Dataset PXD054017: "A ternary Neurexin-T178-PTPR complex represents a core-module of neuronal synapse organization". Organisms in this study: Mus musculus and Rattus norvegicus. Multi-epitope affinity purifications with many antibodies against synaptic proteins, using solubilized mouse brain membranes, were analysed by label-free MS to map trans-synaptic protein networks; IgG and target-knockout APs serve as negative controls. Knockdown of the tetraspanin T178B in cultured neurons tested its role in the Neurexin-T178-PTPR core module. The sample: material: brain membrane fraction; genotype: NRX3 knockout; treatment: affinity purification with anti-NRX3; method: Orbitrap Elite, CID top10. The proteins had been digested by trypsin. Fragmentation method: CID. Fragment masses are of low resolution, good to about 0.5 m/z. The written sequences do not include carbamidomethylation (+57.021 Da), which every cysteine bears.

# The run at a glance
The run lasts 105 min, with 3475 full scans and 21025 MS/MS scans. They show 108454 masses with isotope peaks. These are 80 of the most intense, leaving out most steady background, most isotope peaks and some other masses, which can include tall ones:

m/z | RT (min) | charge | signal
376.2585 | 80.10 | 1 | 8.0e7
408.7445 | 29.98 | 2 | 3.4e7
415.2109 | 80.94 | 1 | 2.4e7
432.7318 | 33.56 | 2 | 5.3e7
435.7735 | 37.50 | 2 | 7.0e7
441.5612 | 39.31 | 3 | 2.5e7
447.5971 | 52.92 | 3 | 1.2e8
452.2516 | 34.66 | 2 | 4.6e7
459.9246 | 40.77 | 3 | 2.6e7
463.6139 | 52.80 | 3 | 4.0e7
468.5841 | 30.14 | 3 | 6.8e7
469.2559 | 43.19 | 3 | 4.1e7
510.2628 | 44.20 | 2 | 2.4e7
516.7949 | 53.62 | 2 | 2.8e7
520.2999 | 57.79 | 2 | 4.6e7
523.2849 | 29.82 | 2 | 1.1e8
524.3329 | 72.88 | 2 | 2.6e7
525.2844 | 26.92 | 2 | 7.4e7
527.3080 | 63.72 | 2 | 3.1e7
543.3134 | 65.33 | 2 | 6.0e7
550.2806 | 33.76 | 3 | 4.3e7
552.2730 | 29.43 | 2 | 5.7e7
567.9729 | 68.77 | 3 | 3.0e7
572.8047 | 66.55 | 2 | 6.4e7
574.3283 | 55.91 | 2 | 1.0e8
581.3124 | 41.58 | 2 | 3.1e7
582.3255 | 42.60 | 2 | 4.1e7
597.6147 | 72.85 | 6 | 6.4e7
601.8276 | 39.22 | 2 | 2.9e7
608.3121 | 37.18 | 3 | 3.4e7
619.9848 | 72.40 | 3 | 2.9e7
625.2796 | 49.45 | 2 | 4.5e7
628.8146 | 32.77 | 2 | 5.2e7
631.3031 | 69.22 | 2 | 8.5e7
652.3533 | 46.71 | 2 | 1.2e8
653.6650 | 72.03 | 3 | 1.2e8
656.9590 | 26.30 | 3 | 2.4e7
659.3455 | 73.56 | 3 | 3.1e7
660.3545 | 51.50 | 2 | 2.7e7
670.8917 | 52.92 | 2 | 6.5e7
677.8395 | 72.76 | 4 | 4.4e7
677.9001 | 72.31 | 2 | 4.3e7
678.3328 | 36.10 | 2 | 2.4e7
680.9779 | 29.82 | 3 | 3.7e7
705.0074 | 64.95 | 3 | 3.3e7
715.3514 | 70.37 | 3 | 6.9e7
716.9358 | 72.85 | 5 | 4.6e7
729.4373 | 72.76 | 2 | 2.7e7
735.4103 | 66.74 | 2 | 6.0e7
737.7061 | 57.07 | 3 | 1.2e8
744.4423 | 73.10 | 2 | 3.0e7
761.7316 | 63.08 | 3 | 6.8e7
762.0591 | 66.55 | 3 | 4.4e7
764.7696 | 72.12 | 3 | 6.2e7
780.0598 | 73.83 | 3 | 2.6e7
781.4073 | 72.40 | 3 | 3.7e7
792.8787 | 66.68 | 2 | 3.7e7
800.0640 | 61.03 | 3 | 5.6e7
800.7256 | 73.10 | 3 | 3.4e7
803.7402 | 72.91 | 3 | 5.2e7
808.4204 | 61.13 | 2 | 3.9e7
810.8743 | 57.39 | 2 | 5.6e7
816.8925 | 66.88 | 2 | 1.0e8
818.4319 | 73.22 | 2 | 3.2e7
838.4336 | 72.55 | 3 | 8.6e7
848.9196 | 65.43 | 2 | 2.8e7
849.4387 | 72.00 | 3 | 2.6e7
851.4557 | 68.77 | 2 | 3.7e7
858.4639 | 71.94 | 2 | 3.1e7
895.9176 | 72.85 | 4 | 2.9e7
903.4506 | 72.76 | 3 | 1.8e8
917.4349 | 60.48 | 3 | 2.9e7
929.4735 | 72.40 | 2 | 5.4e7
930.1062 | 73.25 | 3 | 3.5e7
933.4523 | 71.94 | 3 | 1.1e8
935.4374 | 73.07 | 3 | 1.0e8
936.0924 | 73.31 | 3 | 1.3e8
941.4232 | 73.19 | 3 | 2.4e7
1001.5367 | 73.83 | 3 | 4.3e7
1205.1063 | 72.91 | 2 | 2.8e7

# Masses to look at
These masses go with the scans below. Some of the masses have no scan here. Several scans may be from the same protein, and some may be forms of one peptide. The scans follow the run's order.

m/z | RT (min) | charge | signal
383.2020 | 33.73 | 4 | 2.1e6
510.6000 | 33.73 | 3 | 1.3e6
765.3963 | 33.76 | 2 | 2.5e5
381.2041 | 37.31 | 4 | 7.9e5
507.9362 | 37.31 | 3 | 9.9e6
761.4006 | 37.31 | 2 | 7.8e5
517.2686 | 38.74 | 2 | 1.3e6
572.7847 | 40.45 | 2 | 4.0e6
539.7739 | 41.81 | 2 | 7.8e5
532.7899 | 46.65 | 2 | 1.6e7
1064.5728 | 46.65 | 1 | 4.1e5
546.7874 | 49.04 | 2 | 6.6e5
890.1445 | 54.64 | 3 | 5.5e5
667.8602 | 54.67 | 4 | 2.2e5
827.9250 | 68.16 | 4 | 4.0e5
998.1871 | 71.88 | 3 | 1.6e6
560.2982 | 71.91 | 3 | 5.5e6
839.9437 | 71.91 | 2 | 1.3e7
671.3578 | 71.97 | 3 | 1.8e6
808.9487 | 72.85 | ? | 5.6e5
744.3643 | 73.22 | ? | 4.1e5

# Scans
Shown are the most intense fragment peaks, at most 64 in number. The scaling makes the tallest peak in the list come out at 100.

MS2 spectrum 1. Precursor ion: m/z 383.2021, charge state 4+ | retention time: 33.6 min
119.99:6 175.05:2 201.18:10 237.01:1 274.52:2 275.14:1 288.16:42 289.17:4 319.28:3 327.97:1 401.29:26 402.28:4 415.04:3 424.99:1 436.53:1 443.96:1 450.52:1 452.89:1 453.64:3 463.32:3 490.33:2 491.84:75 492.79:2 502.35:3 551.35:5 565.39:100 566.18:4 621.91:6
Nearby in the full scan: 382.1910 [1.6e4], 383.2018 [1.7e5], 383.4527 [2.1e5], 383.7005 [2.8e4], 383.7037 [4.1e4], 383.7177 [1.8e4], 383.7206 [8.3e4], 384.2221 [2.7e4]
Fragment assignments: 119.99 = imm. F; 175.05 = y1; 201.18 = y3++; 288.16 = y2; 401.29 = y3; 402.28 = y3 iso1; 463.32 = b9++; 491.84 = b10++; 565.39 = b11++; 621.91 = b12++
Candidate peptides: {"AWHHHGAAGGFLLR": 0.99}
Source protein: Metal transporter CNNM1 (Cnnm1, Q0GA42, Mus musculus)

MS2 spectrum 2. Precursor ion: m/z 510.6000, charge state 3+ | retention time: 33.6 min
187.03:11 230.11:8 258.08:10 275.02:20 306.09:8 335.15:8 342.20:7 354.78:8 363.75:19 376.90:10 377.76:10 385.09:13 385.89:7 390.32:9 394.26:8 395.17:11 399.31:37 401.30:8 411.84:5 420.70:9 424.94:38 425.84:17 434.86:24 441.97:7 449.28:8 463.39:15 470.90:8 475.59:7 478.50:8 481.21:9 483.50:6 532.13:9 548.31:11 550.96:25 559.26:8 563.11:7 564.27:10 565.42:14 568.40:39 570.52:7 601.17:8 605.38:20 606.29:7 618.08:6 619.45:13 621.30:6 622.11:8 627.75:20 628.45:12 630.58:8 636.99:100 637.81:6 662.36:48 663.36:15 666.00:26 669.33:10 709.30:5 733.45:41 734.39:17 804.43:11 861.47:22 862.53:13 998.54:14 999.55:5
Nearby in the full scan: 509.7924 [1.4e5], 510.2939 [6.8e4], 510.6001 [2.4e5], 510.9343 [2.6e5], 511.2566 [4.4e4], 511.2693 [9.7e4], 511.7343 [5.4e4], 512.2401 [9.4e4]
Same neutral mass as scan 1, in a different charge state and at about the same time. The peaks in common include scan 1's b9++, b11++, b12++ and y3.
Fragment assignments: 230.11 = a2; 258.08 = b2; 335.15 = b5++; 363.75 = b6++; 390.32 = b7-H2O++; 395.17 = b3; 399.31 = b7++; 401.30 = y3; 424.94 = y12+++; 434.86 = b8++; 463.39 = b9++; 532.13 = b4; 548.31 = y4; 565.42 = b11++; 568.40 = y11++; 605.38 = y5; 606.29 = y5 iso1; 622.11 = b12++; 636.99 = y12++; 662.36 = y6; 663.36 = y6 iso1; 669.33 = b5; 733.45 = y7; 734.39 = y7 iso1; 804.43 = y8; 861.47 = y9; 862.53 = y9 iso1; 998.54 = y10; 999.55 = y10 iso1
Candidate peptides: {"AWHHHGAAGGFLLR": 0.99}
Source protein: Metal transporter CNNM1 (Cnnm1, Q0GA42, Mus musculus)

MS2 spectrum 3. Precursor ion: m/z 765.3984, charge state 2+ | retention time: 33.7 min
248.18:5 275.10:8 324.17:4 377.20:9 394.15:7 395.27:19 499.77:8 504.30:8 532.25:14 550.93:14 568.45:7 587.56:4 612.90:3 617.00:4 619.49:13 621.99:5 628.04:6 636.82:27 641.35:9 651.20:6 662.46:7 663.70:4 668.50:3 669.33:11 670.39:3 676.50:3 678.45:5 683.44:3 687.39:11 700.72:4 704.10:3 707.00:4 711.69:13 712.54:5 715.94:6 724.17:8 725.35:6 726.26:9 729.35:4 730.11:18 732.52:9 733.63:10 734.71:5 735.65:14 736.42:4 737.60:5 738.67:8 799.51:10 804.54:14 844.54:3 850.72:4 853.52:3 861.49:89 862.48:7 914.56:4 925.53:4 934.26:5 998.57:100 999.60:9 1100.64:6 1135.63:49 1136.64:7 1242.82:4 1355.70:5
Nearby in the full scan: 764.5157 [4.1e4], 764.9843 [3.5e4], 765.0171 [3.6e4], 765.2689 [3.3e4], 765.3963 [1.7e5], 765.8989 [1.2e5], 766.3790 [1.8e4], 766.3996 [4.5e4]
Same neutral mass as scan 2, in a different charge state and at about the same time. Recurring here: that scan's b5, y6, y7, y8, y9, y10, y11++ and y12++.
Fragment assignments: 377.20 = b3-H2O; 395.27 = b3; 499.77 = y10++; 504.30 = a4; 532.25 = b4; 568.45 = y11++; 636.82 = y12++; 641.35 = a5; 662.46 = y6; 669.33 = b5; 670.39 = b5 iso1; 726.26 = b6; 730.11 = y13++; 733.63 = y7; 734.71 = y7 iso1; 804.54 = y8; 844.54 = y9-NH3; 861.49 = y9; 862.48 = y9 iso1; 925.53 = b9; 998.57 = y10; 999.60 = y10 iso1; 1135.63 = y11; 1136.64 = y11 iso1; 1355.70 = b13
Candidate peptides: {"AWHHHGAAGGFLLR": 0.99}
Source protein: Metal transporter CNNM1 (Cnnm1, Q0GA42, Mus musculus)

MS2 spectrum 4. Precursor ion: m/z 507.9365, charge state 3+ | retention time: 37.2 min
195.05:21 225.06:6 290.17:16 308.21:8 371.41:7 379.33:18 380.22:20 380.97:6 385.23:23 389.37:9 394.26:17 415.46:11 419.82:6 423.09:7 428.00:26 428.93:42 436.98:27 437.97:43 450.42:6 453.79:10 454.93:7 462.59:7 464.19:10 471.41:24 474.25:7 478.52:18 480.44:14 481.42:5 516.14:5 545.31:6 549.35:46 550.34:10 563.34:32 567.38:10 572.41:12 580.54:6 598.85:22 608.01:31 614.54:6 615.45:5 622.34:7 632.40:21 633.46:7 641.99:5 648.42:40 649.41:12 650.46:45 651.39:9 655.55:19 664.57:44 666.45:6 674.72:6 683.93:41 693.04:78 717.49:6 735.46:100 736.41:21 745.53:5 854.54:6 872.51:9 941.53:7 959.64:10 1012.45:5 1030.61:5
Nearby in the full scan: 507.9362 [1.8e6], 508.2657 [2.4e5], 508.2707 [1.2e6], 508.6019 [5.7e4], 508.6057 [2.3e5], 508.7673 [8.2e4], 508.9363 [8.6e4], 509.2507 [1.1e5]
Fragment assignments: 195.05 = b2 or y3++; 290.17 = b3-H2O; 308.21 = b3; 379.33 = b4; 385.23 = b8-H2O++; 389.37 = y3; 394.26 = b8++; 428.93 = b9-H2O++; 436.98 = y7++; 437.97 = b9++; 471.41 = y8-H2O++; 474.25 = b5-H2O; 478.52 = b10-H2O++; 480.44 = y8++; 545.31 = b6-H2O; 549.35 = y4; 550.34 = y4 iso1; 563.34 = b6; 567.38 = b11++; 572.41 = y10++; 598.85 = y11-H2O++; 608.01 = y11++; 632.40 = b7-H2O; 633.46 = b7-H2O iso1; 648.42 = y5; 649.41 = y5 iso1; 650.46 = b7; 651.39 = b7 iso1; 655.55 = y12-H2O++; 664.57 = y12++; 683.93 = y13-H2O++; 693.04 = y13++; 717.49 = y6-H2O; 735.46 = y6; 736.41 = y6 iso1; 854.54 = y7-H2O; 872.51 = y7; 941.53 = y8-H2O; 959.64 = y8; 1030.61 = y9
Candidate peptides: {"HGLAIASHSVCLTR": 0.99}
Source protein: Metal transporter CNNM1 (Cnnm1, Q0GA42, Mus musculus)

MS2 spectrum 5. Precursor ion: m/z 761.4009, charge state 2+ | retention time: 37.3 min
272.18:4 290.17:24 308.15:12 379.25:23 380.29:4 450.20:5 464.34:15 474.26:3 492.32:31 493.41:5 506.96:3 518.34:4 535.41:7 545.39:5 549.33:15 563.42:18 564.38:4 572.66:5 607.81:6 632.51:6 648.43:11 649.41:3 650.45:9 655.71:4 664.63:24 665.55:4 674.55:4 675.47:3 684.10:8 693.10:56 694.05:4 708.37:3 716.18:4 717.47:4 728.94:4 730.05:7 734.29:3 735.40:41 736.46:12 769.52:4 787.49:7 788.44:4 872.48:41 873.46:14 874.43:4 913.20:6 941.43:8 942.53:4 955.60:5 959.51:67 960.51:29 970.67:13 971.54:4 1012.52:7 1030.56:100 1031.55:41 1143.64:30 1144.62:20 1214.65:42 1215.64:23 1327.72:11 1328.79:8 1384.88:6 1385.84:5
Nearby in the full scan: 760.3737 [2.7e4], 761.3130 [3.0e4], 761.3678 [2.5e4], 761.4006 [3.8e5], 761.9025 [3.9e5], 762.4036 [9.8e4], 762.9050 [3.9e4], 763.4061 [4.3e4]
Same neutral mass as scan 4, at another charge and at about the same time. The peaks in common include scan 4's y5, y6, y7, y8, y9, y11++, y12++ and y13++.
Fragment assignments: 290.17 = b3-H2O; 308.15 = b3; 379.25 = b4; 380.29 = b4 iso1; 464.34 = a5; 474.26 = b5-H2O; 492.32 = b5; 493.41 = b5 iso1; 535.41 = a6; 545.39 = b6-H2O; 549.33 = y4; 563.42 = b6; 564.38 = b6 iso1; 607.81 = y11++; 632.51 = b7-H2O; 648.43 = y5; 649.41 = y5 iso1; 650.45 = b7; 664.63 = y12++; 684.10 = y13-H2O++; 693.10 = y13++; 717.47 = y6-H2O; 735.40 = y6; 736.46 = y6 iso1; 769.52 = b8-H2O; 787.49 = b8; 788.44 = b8 iso1; 872.48 = y7; 873.46 = y7 iso1; 941.43 = y8-H2O; 955.60 = b10-H2O; 959.51 = y8; 960.51 = y8 iso1; 1012.52 = y9-H2O; 1030.56 = y9; 1031.55 = y9 iso1; 1143.64 = y10; 1144.62 = y10 iso1; 1214.65 = y11; 1215.64 = y11 iso1; 1327.72 = y12; 1328.79 = y12 iso1; 1384.88 = y13; 1385.84 = y13 iso1
Candidate peptides: {"HGLAIASHSVCLTR": 0.99}
Source protein: Metal transporter CNNM1 (Cnnm1, Q0GA42, Mus musculus)

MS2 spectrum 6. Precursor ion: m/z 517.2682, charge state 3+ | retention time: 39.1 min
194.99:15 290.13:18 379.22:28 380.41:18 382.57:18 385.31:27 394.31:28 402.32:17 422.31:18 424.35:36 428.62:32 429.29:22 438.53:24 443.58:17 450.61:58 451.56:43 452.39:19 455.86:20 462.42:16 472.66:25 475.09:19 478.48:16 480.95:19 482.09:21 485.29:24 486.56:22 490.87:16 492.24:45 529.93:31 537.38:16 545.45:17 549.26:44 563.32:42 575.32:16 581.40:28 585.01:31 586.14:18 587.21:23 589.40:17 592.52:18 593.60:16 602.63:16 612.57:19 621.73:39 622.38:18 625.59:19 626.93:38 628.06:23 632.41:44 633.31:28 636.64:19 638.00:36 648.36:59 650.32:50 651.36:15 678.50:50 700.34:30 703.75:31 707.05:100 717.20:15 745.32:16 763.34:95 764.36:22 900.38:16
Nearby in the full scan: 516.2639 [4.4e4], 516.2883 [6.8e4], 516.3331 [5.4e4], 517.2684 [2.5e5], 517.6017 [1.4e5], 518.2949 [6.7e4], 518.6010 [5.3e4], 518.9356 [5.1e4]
Compared with scan 4, the neutral mass is about 28.00 Da heavier. Recurring here: scan 4's b4, b6, b7, b8++, y4 and y5. Shifted by that mass, divided by the ion's charge: that scan's b11++ to 581.40, y6 to 763.34, y7 to 900.38, y7++ to 450.61, y11++ to 621.73.
Fragment assignments: 194.99 = b2; 290.13 = b3-H2O; 379.22 = b4; 394.31 = b8++; 450.61 = y7++; 492.24 = b5; 529.93 = y9++; 549.26 = y4; 563.32 = b6; 581.40 = b11++; 621.73 = y11++; 638.00 = b12++; 648.36 = y5; 650.32 = b7; 651.36 = b7 iso1; 678.50 = y12++; 707.05 = y13++; 745.32 = y6-H2O; 763.34 = y6; 764.36 = y6 iso1; 900.38 = y7
Candidate peptides: {"HGLAIASHS[Formyl]VCLTR": 0.90}
Source protein: Metal transporter CNNM1 (Cnnm1, Q0GA42, Mus musculus)

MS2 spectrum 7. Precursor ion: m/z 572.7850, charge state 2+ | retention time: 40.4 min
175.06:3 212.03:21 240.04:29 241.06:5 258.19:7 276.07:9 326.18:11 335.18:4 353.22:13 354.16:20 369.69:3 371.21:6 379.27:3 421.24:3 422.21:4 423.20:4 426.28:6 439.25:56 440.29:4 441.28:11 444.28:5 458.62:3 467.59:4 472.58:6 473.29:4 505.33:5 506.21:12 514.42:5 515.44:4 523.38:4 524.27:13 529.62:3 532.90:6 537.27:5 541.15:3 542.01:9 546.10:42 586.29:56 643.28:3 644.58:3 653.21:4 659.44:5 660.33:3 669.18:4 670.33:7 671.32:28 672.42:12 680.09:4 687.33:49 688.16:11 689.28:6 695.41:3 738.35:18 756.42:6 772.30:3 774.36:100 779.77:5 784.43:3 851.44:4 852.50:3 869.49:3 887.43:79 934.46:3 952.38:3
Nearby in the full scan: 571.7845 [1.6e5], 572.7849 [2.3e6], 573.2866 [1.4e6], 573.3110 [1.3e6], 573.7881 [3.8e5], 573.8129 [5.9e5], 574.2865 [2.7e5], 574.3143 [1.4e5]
Fragment assignments: 175.06 = y1; 240.04 = b2-H2O; 276.07 = y2; 353.22 = b3-H2O; 354.16 = b3-NH3; 371.21 = b3; 421.24 = y3-H2O; 422.21 = y3-NH3; 439.25 = y3; 441.28 = b4-NH3; 541.15 = b5-H2O; 586.29 = y4; 670.33 = y5-NH3; 687.33 = y5; 688.16 = y5 iso1; 756.42 = y6-H2O; 774.36 = y6; 851.44 = b7-H2O; 887.43 = y7; 952.38 = b8-H2O
Candidate peptides: {"QEISTFYTR": 0.99}
Source protein: Metal transporter CNNM1 (Cnnm1, Q0GA42, Mus musculus)

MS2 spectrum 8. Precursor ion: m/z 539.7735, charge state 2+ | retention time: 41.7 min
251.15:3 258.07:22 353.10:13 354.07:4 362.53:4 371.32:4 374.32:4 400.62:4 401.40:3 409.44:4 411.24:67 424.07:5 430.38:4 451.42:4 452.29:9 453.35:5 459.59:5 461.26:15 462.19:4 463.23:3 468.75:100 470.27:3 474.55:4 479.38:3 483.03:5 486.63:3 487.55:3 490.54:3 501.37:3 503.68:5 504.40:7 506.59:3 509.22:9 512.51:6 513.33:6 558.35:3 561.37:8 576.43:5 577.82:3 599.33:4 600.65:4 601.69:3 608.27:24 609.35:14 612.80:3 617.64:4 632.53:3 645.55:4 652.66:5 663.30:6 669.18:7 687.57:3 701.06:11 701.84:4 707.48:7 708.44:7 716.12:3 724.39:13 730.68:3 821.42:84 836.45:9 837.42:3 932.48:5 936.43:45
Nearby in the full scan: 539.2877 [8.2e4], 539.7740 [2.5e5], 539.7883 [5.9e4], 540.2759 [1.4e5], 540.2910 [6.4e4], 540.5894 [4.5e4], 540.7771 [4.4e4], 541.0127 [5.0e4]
Fragment assignments: 258.07 = b3; 411.24 = y7++; 468.75 = y8++; 561.37 = y5; 724.39 = y6; 821.42 = y7; 932.48 = b9; 936.43 = y8
Candidate peptides: {"AADPYSDLVK": 0.99}
Source protein: Metal transporter CNNM1 (Cnnm1, Q0GA42, Mus musculus)

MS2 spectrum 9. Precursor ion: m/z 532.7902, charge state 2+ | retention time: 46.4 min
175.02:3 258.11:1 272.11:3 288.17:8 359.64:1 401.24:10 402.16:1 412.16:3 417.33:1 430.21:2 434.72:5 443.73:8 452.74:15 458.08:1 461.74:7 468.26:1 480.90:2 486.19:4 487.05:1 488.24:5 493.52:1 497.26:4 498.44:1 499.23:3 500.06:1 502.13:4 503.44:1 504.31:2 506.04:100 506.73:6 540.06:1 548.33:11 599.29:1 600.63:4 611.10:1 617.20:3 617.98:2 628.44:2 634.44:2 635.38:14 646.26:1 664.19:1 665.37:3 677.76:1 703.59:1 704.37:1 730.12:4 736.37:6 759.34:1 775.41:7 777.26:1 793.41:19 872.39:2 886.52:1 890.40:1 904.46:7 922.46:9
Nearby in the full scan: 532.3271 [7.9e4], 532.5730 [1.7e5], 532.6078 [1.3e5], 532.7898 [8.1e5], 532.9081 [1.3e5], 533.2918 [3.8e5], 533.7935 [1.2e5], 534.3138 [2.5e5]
Fragment assignments: 175.02 = y1; 272.11 = b3; 288.17 = y2; 401.24 = y3; 402.16 = y3 iso1; 412.16 = b5-H2O; 430.21 = b5; 452.74 = y8-H2O++; 461.74 = y8++; 488.24 = y9-H2O++; 497.26 = y9++; 499.23 = b6-H2O; 500.06 = b6-H2O iso1; 548.33 = y4; 635.38 = y5; 736.37 = y6; 775.41 = y7-H2O; 793.41 = y7; 904.46 = y8-H2O; 922.46 = y8
Candidate peptides: {"AAEGTSFLLR": 0.99}
Source protein: Metal transporter CNNM1 (Cnnm1, Q0GA42, Mus musculus)

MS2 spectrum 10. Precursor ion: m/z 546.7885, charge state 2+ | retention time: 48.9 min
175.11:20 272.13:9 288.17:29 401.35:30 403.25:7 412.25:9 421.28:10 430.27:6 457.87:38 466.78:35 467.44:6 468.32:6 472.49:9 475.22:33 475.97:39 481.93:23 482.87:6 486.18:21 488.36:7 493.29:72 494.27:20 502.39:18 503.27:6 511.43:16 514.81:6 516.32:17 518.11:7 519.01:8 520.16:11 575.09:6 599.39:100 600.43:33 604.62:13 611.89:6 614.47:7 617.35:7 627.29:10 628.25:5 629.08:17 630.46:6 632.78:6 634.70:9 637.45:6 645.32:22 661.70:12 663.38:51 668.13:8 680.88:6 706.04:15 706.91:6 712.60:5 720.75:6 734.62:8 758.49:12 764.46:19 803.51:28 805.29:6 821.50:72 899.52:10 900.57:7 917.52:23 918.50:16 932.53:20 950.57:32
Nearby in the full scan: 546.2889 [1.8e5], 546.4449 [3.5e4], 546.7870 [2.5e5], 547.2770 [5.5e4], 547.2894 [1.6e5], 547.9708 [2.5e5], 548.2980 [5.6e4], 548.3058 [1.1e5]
Compared with scan 9, the neutral mass is about 28.00 Da heavier. Shared peaks include scan 9's b3, b5, y1, y2 and y3. Shifted by that mass, divided by the ion's charge: scan 9's y5 to 663.38, y6 to 764.46, y7 to 821.50, y8 to 950.57, y8++ to 475.97.
Fragment assignments: 175.11 = y1; 272.13 = b3; 288.17 = y2; 401.35 = y3; 412.25 = b5-H2O; 430.27 = b5; 475.97 = y8++; 502.39 = y9-H2O++; 511.43 = y9++; 663.38 = y5; 764.46 = y6; 803.51 = y7-H2O; 805.29 = b8; 821.50 = y7; 918.50 = b9; 932.53 = y8-H2O; 950.57 = y8
Candidate peptides: {"AAEGTS[Formyl]FLLR": 0.90}
Source protein: Metal transporter CNNM1 (Cnnm1, Q0GA42, Mus musculus)

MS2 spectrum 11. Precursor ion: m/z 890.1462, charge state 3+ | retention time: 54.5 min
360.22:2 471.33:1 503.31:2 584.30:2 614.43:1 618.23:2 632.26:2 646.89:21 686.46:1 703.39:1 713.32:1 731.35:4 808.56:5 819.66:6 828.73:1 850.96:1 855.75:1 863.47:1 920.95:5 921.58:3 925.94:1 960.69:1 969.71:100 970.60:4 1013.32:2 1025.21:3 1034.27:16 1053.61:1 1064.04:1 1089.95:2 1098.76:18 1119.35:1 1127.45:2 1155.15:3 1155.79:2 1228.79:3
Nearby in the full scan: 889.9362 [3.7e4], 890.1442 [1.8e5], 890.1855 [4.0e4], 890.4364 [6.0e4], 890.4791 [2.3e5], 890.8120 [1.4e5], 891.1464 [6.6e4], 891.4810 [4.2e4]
Fragment assignments: 503.31 = y9++; 731.35 = b6; 808.56 = y17++; 819.66 = y25+++; 920.95 = y20++; 969.71 = y21++; 1025.21 = y22-H2O++; 1034.27 = y22++; 1098.76 = y23++; 1155.15 = y24++; 1228.79 = y25++
Candidate peptides: {"LVFIEEPPGAGGAAPSAVPTRPPGPQR": 0.90}
Source protein: Metal transporter CNNM1 (Cnnm1, Q0GA42, Mus musculus)

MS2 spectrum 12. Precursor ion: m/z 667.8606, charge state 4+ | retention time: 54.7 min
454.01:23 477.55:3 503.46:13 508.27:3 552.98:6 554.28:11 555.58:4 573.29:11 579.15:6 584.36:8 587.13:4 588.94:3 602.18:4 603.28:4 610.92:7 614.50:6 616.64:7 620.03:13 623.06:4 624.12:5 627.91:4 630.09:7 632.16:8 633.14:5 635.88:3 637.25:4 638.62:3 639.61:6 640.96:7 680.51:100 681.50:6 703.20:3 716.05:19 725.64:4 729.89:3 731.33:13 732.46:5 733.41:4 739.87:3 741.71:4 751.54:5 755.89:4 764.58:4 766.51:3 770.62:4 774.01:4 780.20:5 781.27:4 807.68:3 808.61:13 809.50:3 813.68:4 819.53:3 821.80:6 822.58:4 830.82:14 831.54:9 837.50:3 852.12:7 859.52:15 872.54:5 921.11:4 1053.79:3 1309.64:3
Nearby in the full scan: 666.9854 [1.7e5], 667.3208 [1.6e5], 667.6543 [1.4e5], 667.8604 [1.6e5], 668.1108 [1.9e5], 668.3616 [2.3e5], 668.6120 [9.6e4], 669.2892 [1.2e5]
The same neutral mass as scan 11, in a different charge state and at about the same time. Recurring here: scan 11's b6, y9++, y17++ and y20++.
Fragment assignments: 454.01 = y13+++; 503.46 = y9++; 554.28 = y5; 584.36 = b5-H2O or b12++; 620.03 = b13++; 680.51 = y13++; 716.05 = y14++; 731.33 = b6; 732.46 = b6 iso1; 751.54 = y15++; 808.61 = y17++; 921.11 = y20++; 1309.64 = b14
Candidate peptides: {"LVFIEEPPGAGGAAPSAVPTRPPGPQR": 0.99}
Source protein: Metal transporter CNNM1 (Cnnm1, Q0GA42, Mus musculus)

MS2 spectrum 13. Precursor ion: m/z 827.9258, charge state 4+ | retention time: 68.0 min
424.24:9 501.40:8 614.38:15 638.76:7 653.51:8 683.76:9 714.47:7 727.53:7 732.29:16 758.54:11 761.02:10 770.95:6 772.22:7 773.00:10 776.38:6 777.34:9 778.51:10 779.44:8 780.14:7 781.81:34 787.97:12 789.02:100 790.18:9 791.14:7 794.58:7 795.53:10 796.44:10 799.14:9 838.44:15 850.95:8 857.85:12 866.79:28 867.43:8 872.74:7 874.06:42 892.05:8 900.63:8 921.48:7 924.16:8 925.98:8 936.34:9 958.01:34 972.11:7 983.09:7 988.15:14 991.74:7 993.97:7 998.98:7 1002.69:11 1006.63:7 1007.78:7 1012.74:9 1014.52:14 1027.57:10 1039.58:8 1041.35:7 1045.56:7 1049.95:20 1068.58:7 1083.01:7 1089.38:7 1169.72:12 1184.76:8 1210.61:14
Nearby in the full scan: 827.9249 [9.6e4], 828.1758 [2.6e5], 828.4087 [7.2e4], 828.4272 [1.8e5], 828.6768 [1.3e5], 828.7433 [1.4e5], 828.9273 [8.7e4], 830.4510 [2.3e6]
Fragment assignments: 501.40 = y4; 614.38 = y5; 732.29 = b12++; 776.38 = b6; 781.81 = b13++; 789.02 = y16++; 838.44 = b14++; 857.85 = b15-H2O++; 866.79 = b15++; 874.06 = y18++; 900.63 = y9; 972.11 = b17++; 988.15 = y20++; 1012.74 = b29+++; 1049.95 = b18++; 1210.61 = y13
Candidate peptides: {"CREQSDWASDVEVLGPLRPGGVAGSALVQVR": 0.99}
Source protein: Metal transporter CNNM1 (Cnnm1, Q0GA42, Mus musculus)

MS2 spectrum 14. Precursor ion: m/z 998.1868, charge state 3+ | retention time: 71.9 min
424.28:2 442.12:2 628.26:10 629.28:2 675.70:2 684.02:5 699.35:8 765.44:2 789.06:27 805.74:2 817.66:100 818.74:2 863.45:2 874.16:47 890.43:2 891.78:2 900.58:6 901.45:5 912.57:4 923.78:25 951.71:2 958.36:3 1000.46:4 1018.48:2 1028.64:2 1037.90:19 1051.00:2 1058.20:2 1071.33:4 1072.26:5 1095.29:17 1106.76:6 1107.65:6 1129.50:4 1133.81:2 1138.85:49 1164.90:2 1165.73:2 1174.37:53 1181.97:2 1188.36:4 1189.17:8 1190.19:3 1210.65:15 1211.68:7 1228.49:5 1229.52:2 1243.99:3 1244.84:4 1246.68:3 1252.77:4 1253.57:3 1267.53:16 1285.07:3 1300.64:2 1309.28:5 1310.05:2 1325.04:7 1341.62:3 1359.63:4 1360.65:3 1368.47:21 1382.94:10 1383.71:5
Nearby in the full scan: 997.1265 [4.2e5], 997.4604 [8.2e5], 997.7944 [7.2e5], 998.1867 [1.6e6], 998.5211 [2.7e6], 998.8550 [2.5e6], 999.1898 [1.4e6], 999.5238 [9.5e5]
Relative to scan 13, this peptide measures about 316.14 Da lighter. The peaks in common include scan 13's y9, y13, y16++ and y18++.
Fragment assignments: 628.26 = b5-H2O; 629.28 = b5-H2O iso1; 684.02 = y14++; 699.35 = b6-H2O; 789.06 = y16++; 817.66 = y17++; 874.16 = y18++; 900.58 = y9; 923.78 = y19++; 1000.46 = b9-H2O; 1018.48 = b9; 1037.90 = y21++; 1095.29 = y22++; 1138.85 = y23++; 1174.37 = y24++; 1210.65 = y13; 1211.68 = y13 iso1; 1228.49 = b11-H2O; 1267.53 = y25++; 1341.62 = b12-H2O; 1359.63 = b12; 1360.65 = b12 iso1; 1368.47 = y27++
Candidate peptides: {"EQSDWASDVEVLGPLRPGGVAGSALVQVR": 0.99}
Source protein: Metal transporter CNNM1 (Cnnm1, Q0GA42, Mus musculus)

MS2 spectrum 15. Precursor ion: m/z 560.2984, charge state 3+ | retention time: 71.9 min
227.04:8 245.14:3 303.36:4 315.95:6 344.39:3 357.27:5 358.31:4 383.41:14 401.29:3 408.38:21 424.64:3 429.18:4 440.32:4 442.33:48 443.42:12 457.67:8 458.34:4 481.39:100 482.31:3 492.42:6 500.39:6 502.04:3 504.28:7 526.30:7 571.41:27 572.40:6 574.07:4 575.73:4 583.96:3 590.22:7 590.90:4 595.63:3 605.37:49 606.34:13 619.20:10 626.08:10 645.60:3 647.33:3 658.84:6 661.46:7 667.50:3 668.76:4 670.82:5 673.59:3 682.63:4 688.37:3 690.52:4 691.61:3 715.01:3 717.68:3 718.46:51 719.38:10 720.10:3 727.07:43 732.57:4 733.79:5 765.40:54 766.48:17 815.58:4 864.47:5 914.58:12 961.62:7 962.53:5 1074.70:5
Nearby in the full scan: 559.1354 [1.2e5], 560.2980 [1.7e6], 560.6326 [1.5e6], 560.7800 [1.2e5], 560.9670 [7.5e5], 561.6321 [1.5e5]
Fragment assignments: 383.41 = y6++; 408.38 = b8++; 442.33 = y4; 443.42 = y4 iso1; 457.67 = b9++; 481.39 = y8++; 500.39 = b5; 571.41 = b6; 572.40 = b6 iso1; 605.37 = y5; 606.34 = y5 iso1; 619.20 = b11++; 626.08 = y11++; 661.46 = y12++; 718.46 = b7; 719.38 = b7 iso1; 727.07 = y13++; 765.40 = y6; 766.48 = y6 iso1; 815.58 = b8; 864.47 = y7; 914.58 = b9; 961.62 = y8; 962.53 = y8 iso1; 1074.70 = b10
Candidate peptides: {"LLMAAAFPVCYPLGR": 0.99}
Source protein: Metal transporter CNNM1 (Cnnm1, Q0GA42, Mus musculus)

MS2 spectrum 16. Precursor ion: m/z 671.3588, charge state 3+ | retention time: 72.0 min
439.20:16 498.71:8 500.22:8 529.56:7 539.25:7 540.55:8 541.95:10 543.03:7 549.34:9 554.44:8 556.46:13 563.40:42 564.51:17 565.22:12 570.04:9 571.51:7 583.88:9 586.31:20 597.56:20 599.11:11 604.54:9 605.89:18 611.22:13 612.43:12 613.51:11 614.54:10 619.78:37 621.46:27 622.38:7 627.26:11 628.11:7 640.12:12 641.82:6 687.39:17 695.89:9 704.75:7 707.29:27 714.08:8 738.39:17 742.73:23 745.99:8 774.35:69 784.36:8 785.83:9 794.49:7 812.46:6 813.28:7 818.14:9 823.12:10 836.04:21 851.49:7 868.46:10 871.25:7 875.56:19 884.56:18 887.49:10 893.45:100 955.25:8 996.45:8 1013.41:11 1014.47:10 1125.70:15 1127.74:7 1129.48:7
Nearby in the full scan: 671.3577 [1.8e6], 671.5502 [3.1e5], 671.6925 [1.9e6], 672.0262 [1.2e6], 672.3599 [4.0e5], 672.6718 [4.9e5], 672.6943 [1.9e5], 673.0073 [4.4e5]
Relative to scan 7, this peptide measures about 867.50 Da heavier. Recurring here: that scan's y3, y4, y5, y6 and y7.
Fragment assignments: 439.20 = y3; 498.71 = b8++; 554.44 = b9-H2O++; 563.40 = b9++; 586.31 = y4; 619.78 = b10++; 641.82 = y10-H2O++; 687.39 = y5; 707.29 = y11++; 714.08 = b12++; 774.35 = y6; 836.04 = y13++; 851.49 = b7-NH3; 868.46 = b7; 887.49 = y7; 893.45 = y14++; 1125.70 = b9
Candidate peptides: {"LLDWALRQEISTFYTR": 0.99}
Source protein: Metal transporter CNNM1 (Cnnm1, Q0GA42, Mus musculus)

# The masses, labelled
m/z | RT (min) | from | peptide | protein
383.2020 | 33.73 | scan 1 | AWHHHGAAGGFLLR | Cnnm1
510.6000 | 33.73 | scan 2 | AWHHHGAAGGFLLR | Cnnm1
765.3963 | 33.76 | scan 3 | AWHHHGAAGGFLLR | Cnnm1
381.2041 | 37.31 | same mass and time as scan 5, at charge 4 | HGLAIASHSVCLTR | Cnnm1
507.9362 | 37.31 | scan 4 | HGLAIASHSVCLTR | Cnnm1
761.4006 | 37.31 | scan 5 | HGLAIASHSVCLTR | Cnnm1
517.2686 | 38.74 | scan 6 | HGLAIASHS[Formyl]VCLTR | Cnnm1
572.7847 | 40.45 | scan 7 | QEISTFYTR | Cnnm1
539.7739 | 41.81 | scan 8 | AADPYSDLVK | Cnnm1
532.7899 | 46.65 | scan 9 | AAEGTSFLLR | Cnnm1
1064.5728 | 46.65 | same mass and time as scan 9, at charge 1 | AAEGTSFLLR | Cnnm1
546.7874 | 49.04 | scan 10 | AAEGTS[Formyl]FLLR | Cnnm1
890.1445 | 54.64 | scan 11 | LVFIEEPPGAGGAAPSAVPTRPPGPQR | Cnnm1
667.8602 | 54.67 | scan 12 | LVFIEEPPGAGGAAPSAVPTRPPGPQR | Cnnm1
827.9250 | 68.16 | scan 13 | CREQSDWASDVEVLGPLRPGGVAGSALVQVR | Cnnm1
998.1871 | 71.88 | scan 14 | EQSDWASDVEVLGPLRPGGVAGSALVQVR | Cnnm1
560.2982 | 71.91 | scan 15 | LLMAAAFPVCYPLGR | Cnnm1
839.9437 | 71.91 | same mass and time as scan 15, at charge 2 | LLMAAAFPVCYPLGR | Cnnm1
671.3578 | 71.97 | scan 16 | LLDWALRQEISTFYTR | Cnnm1
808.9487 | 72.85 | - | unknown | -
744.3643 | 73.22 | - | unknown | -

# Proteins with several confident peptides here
- Scans 1, 2, 3, 4, 5, 6, 7, 8, 9, 10, 11, 12, 13, 14, 15 and 16: 10 peptides of Metal transporter CNNM1 (Cnnm1, Q0GA42, Mus musculus). These scans cover residues 64-73, 106-163, 193-206, 350-394 and 403-412 of its 951 residues.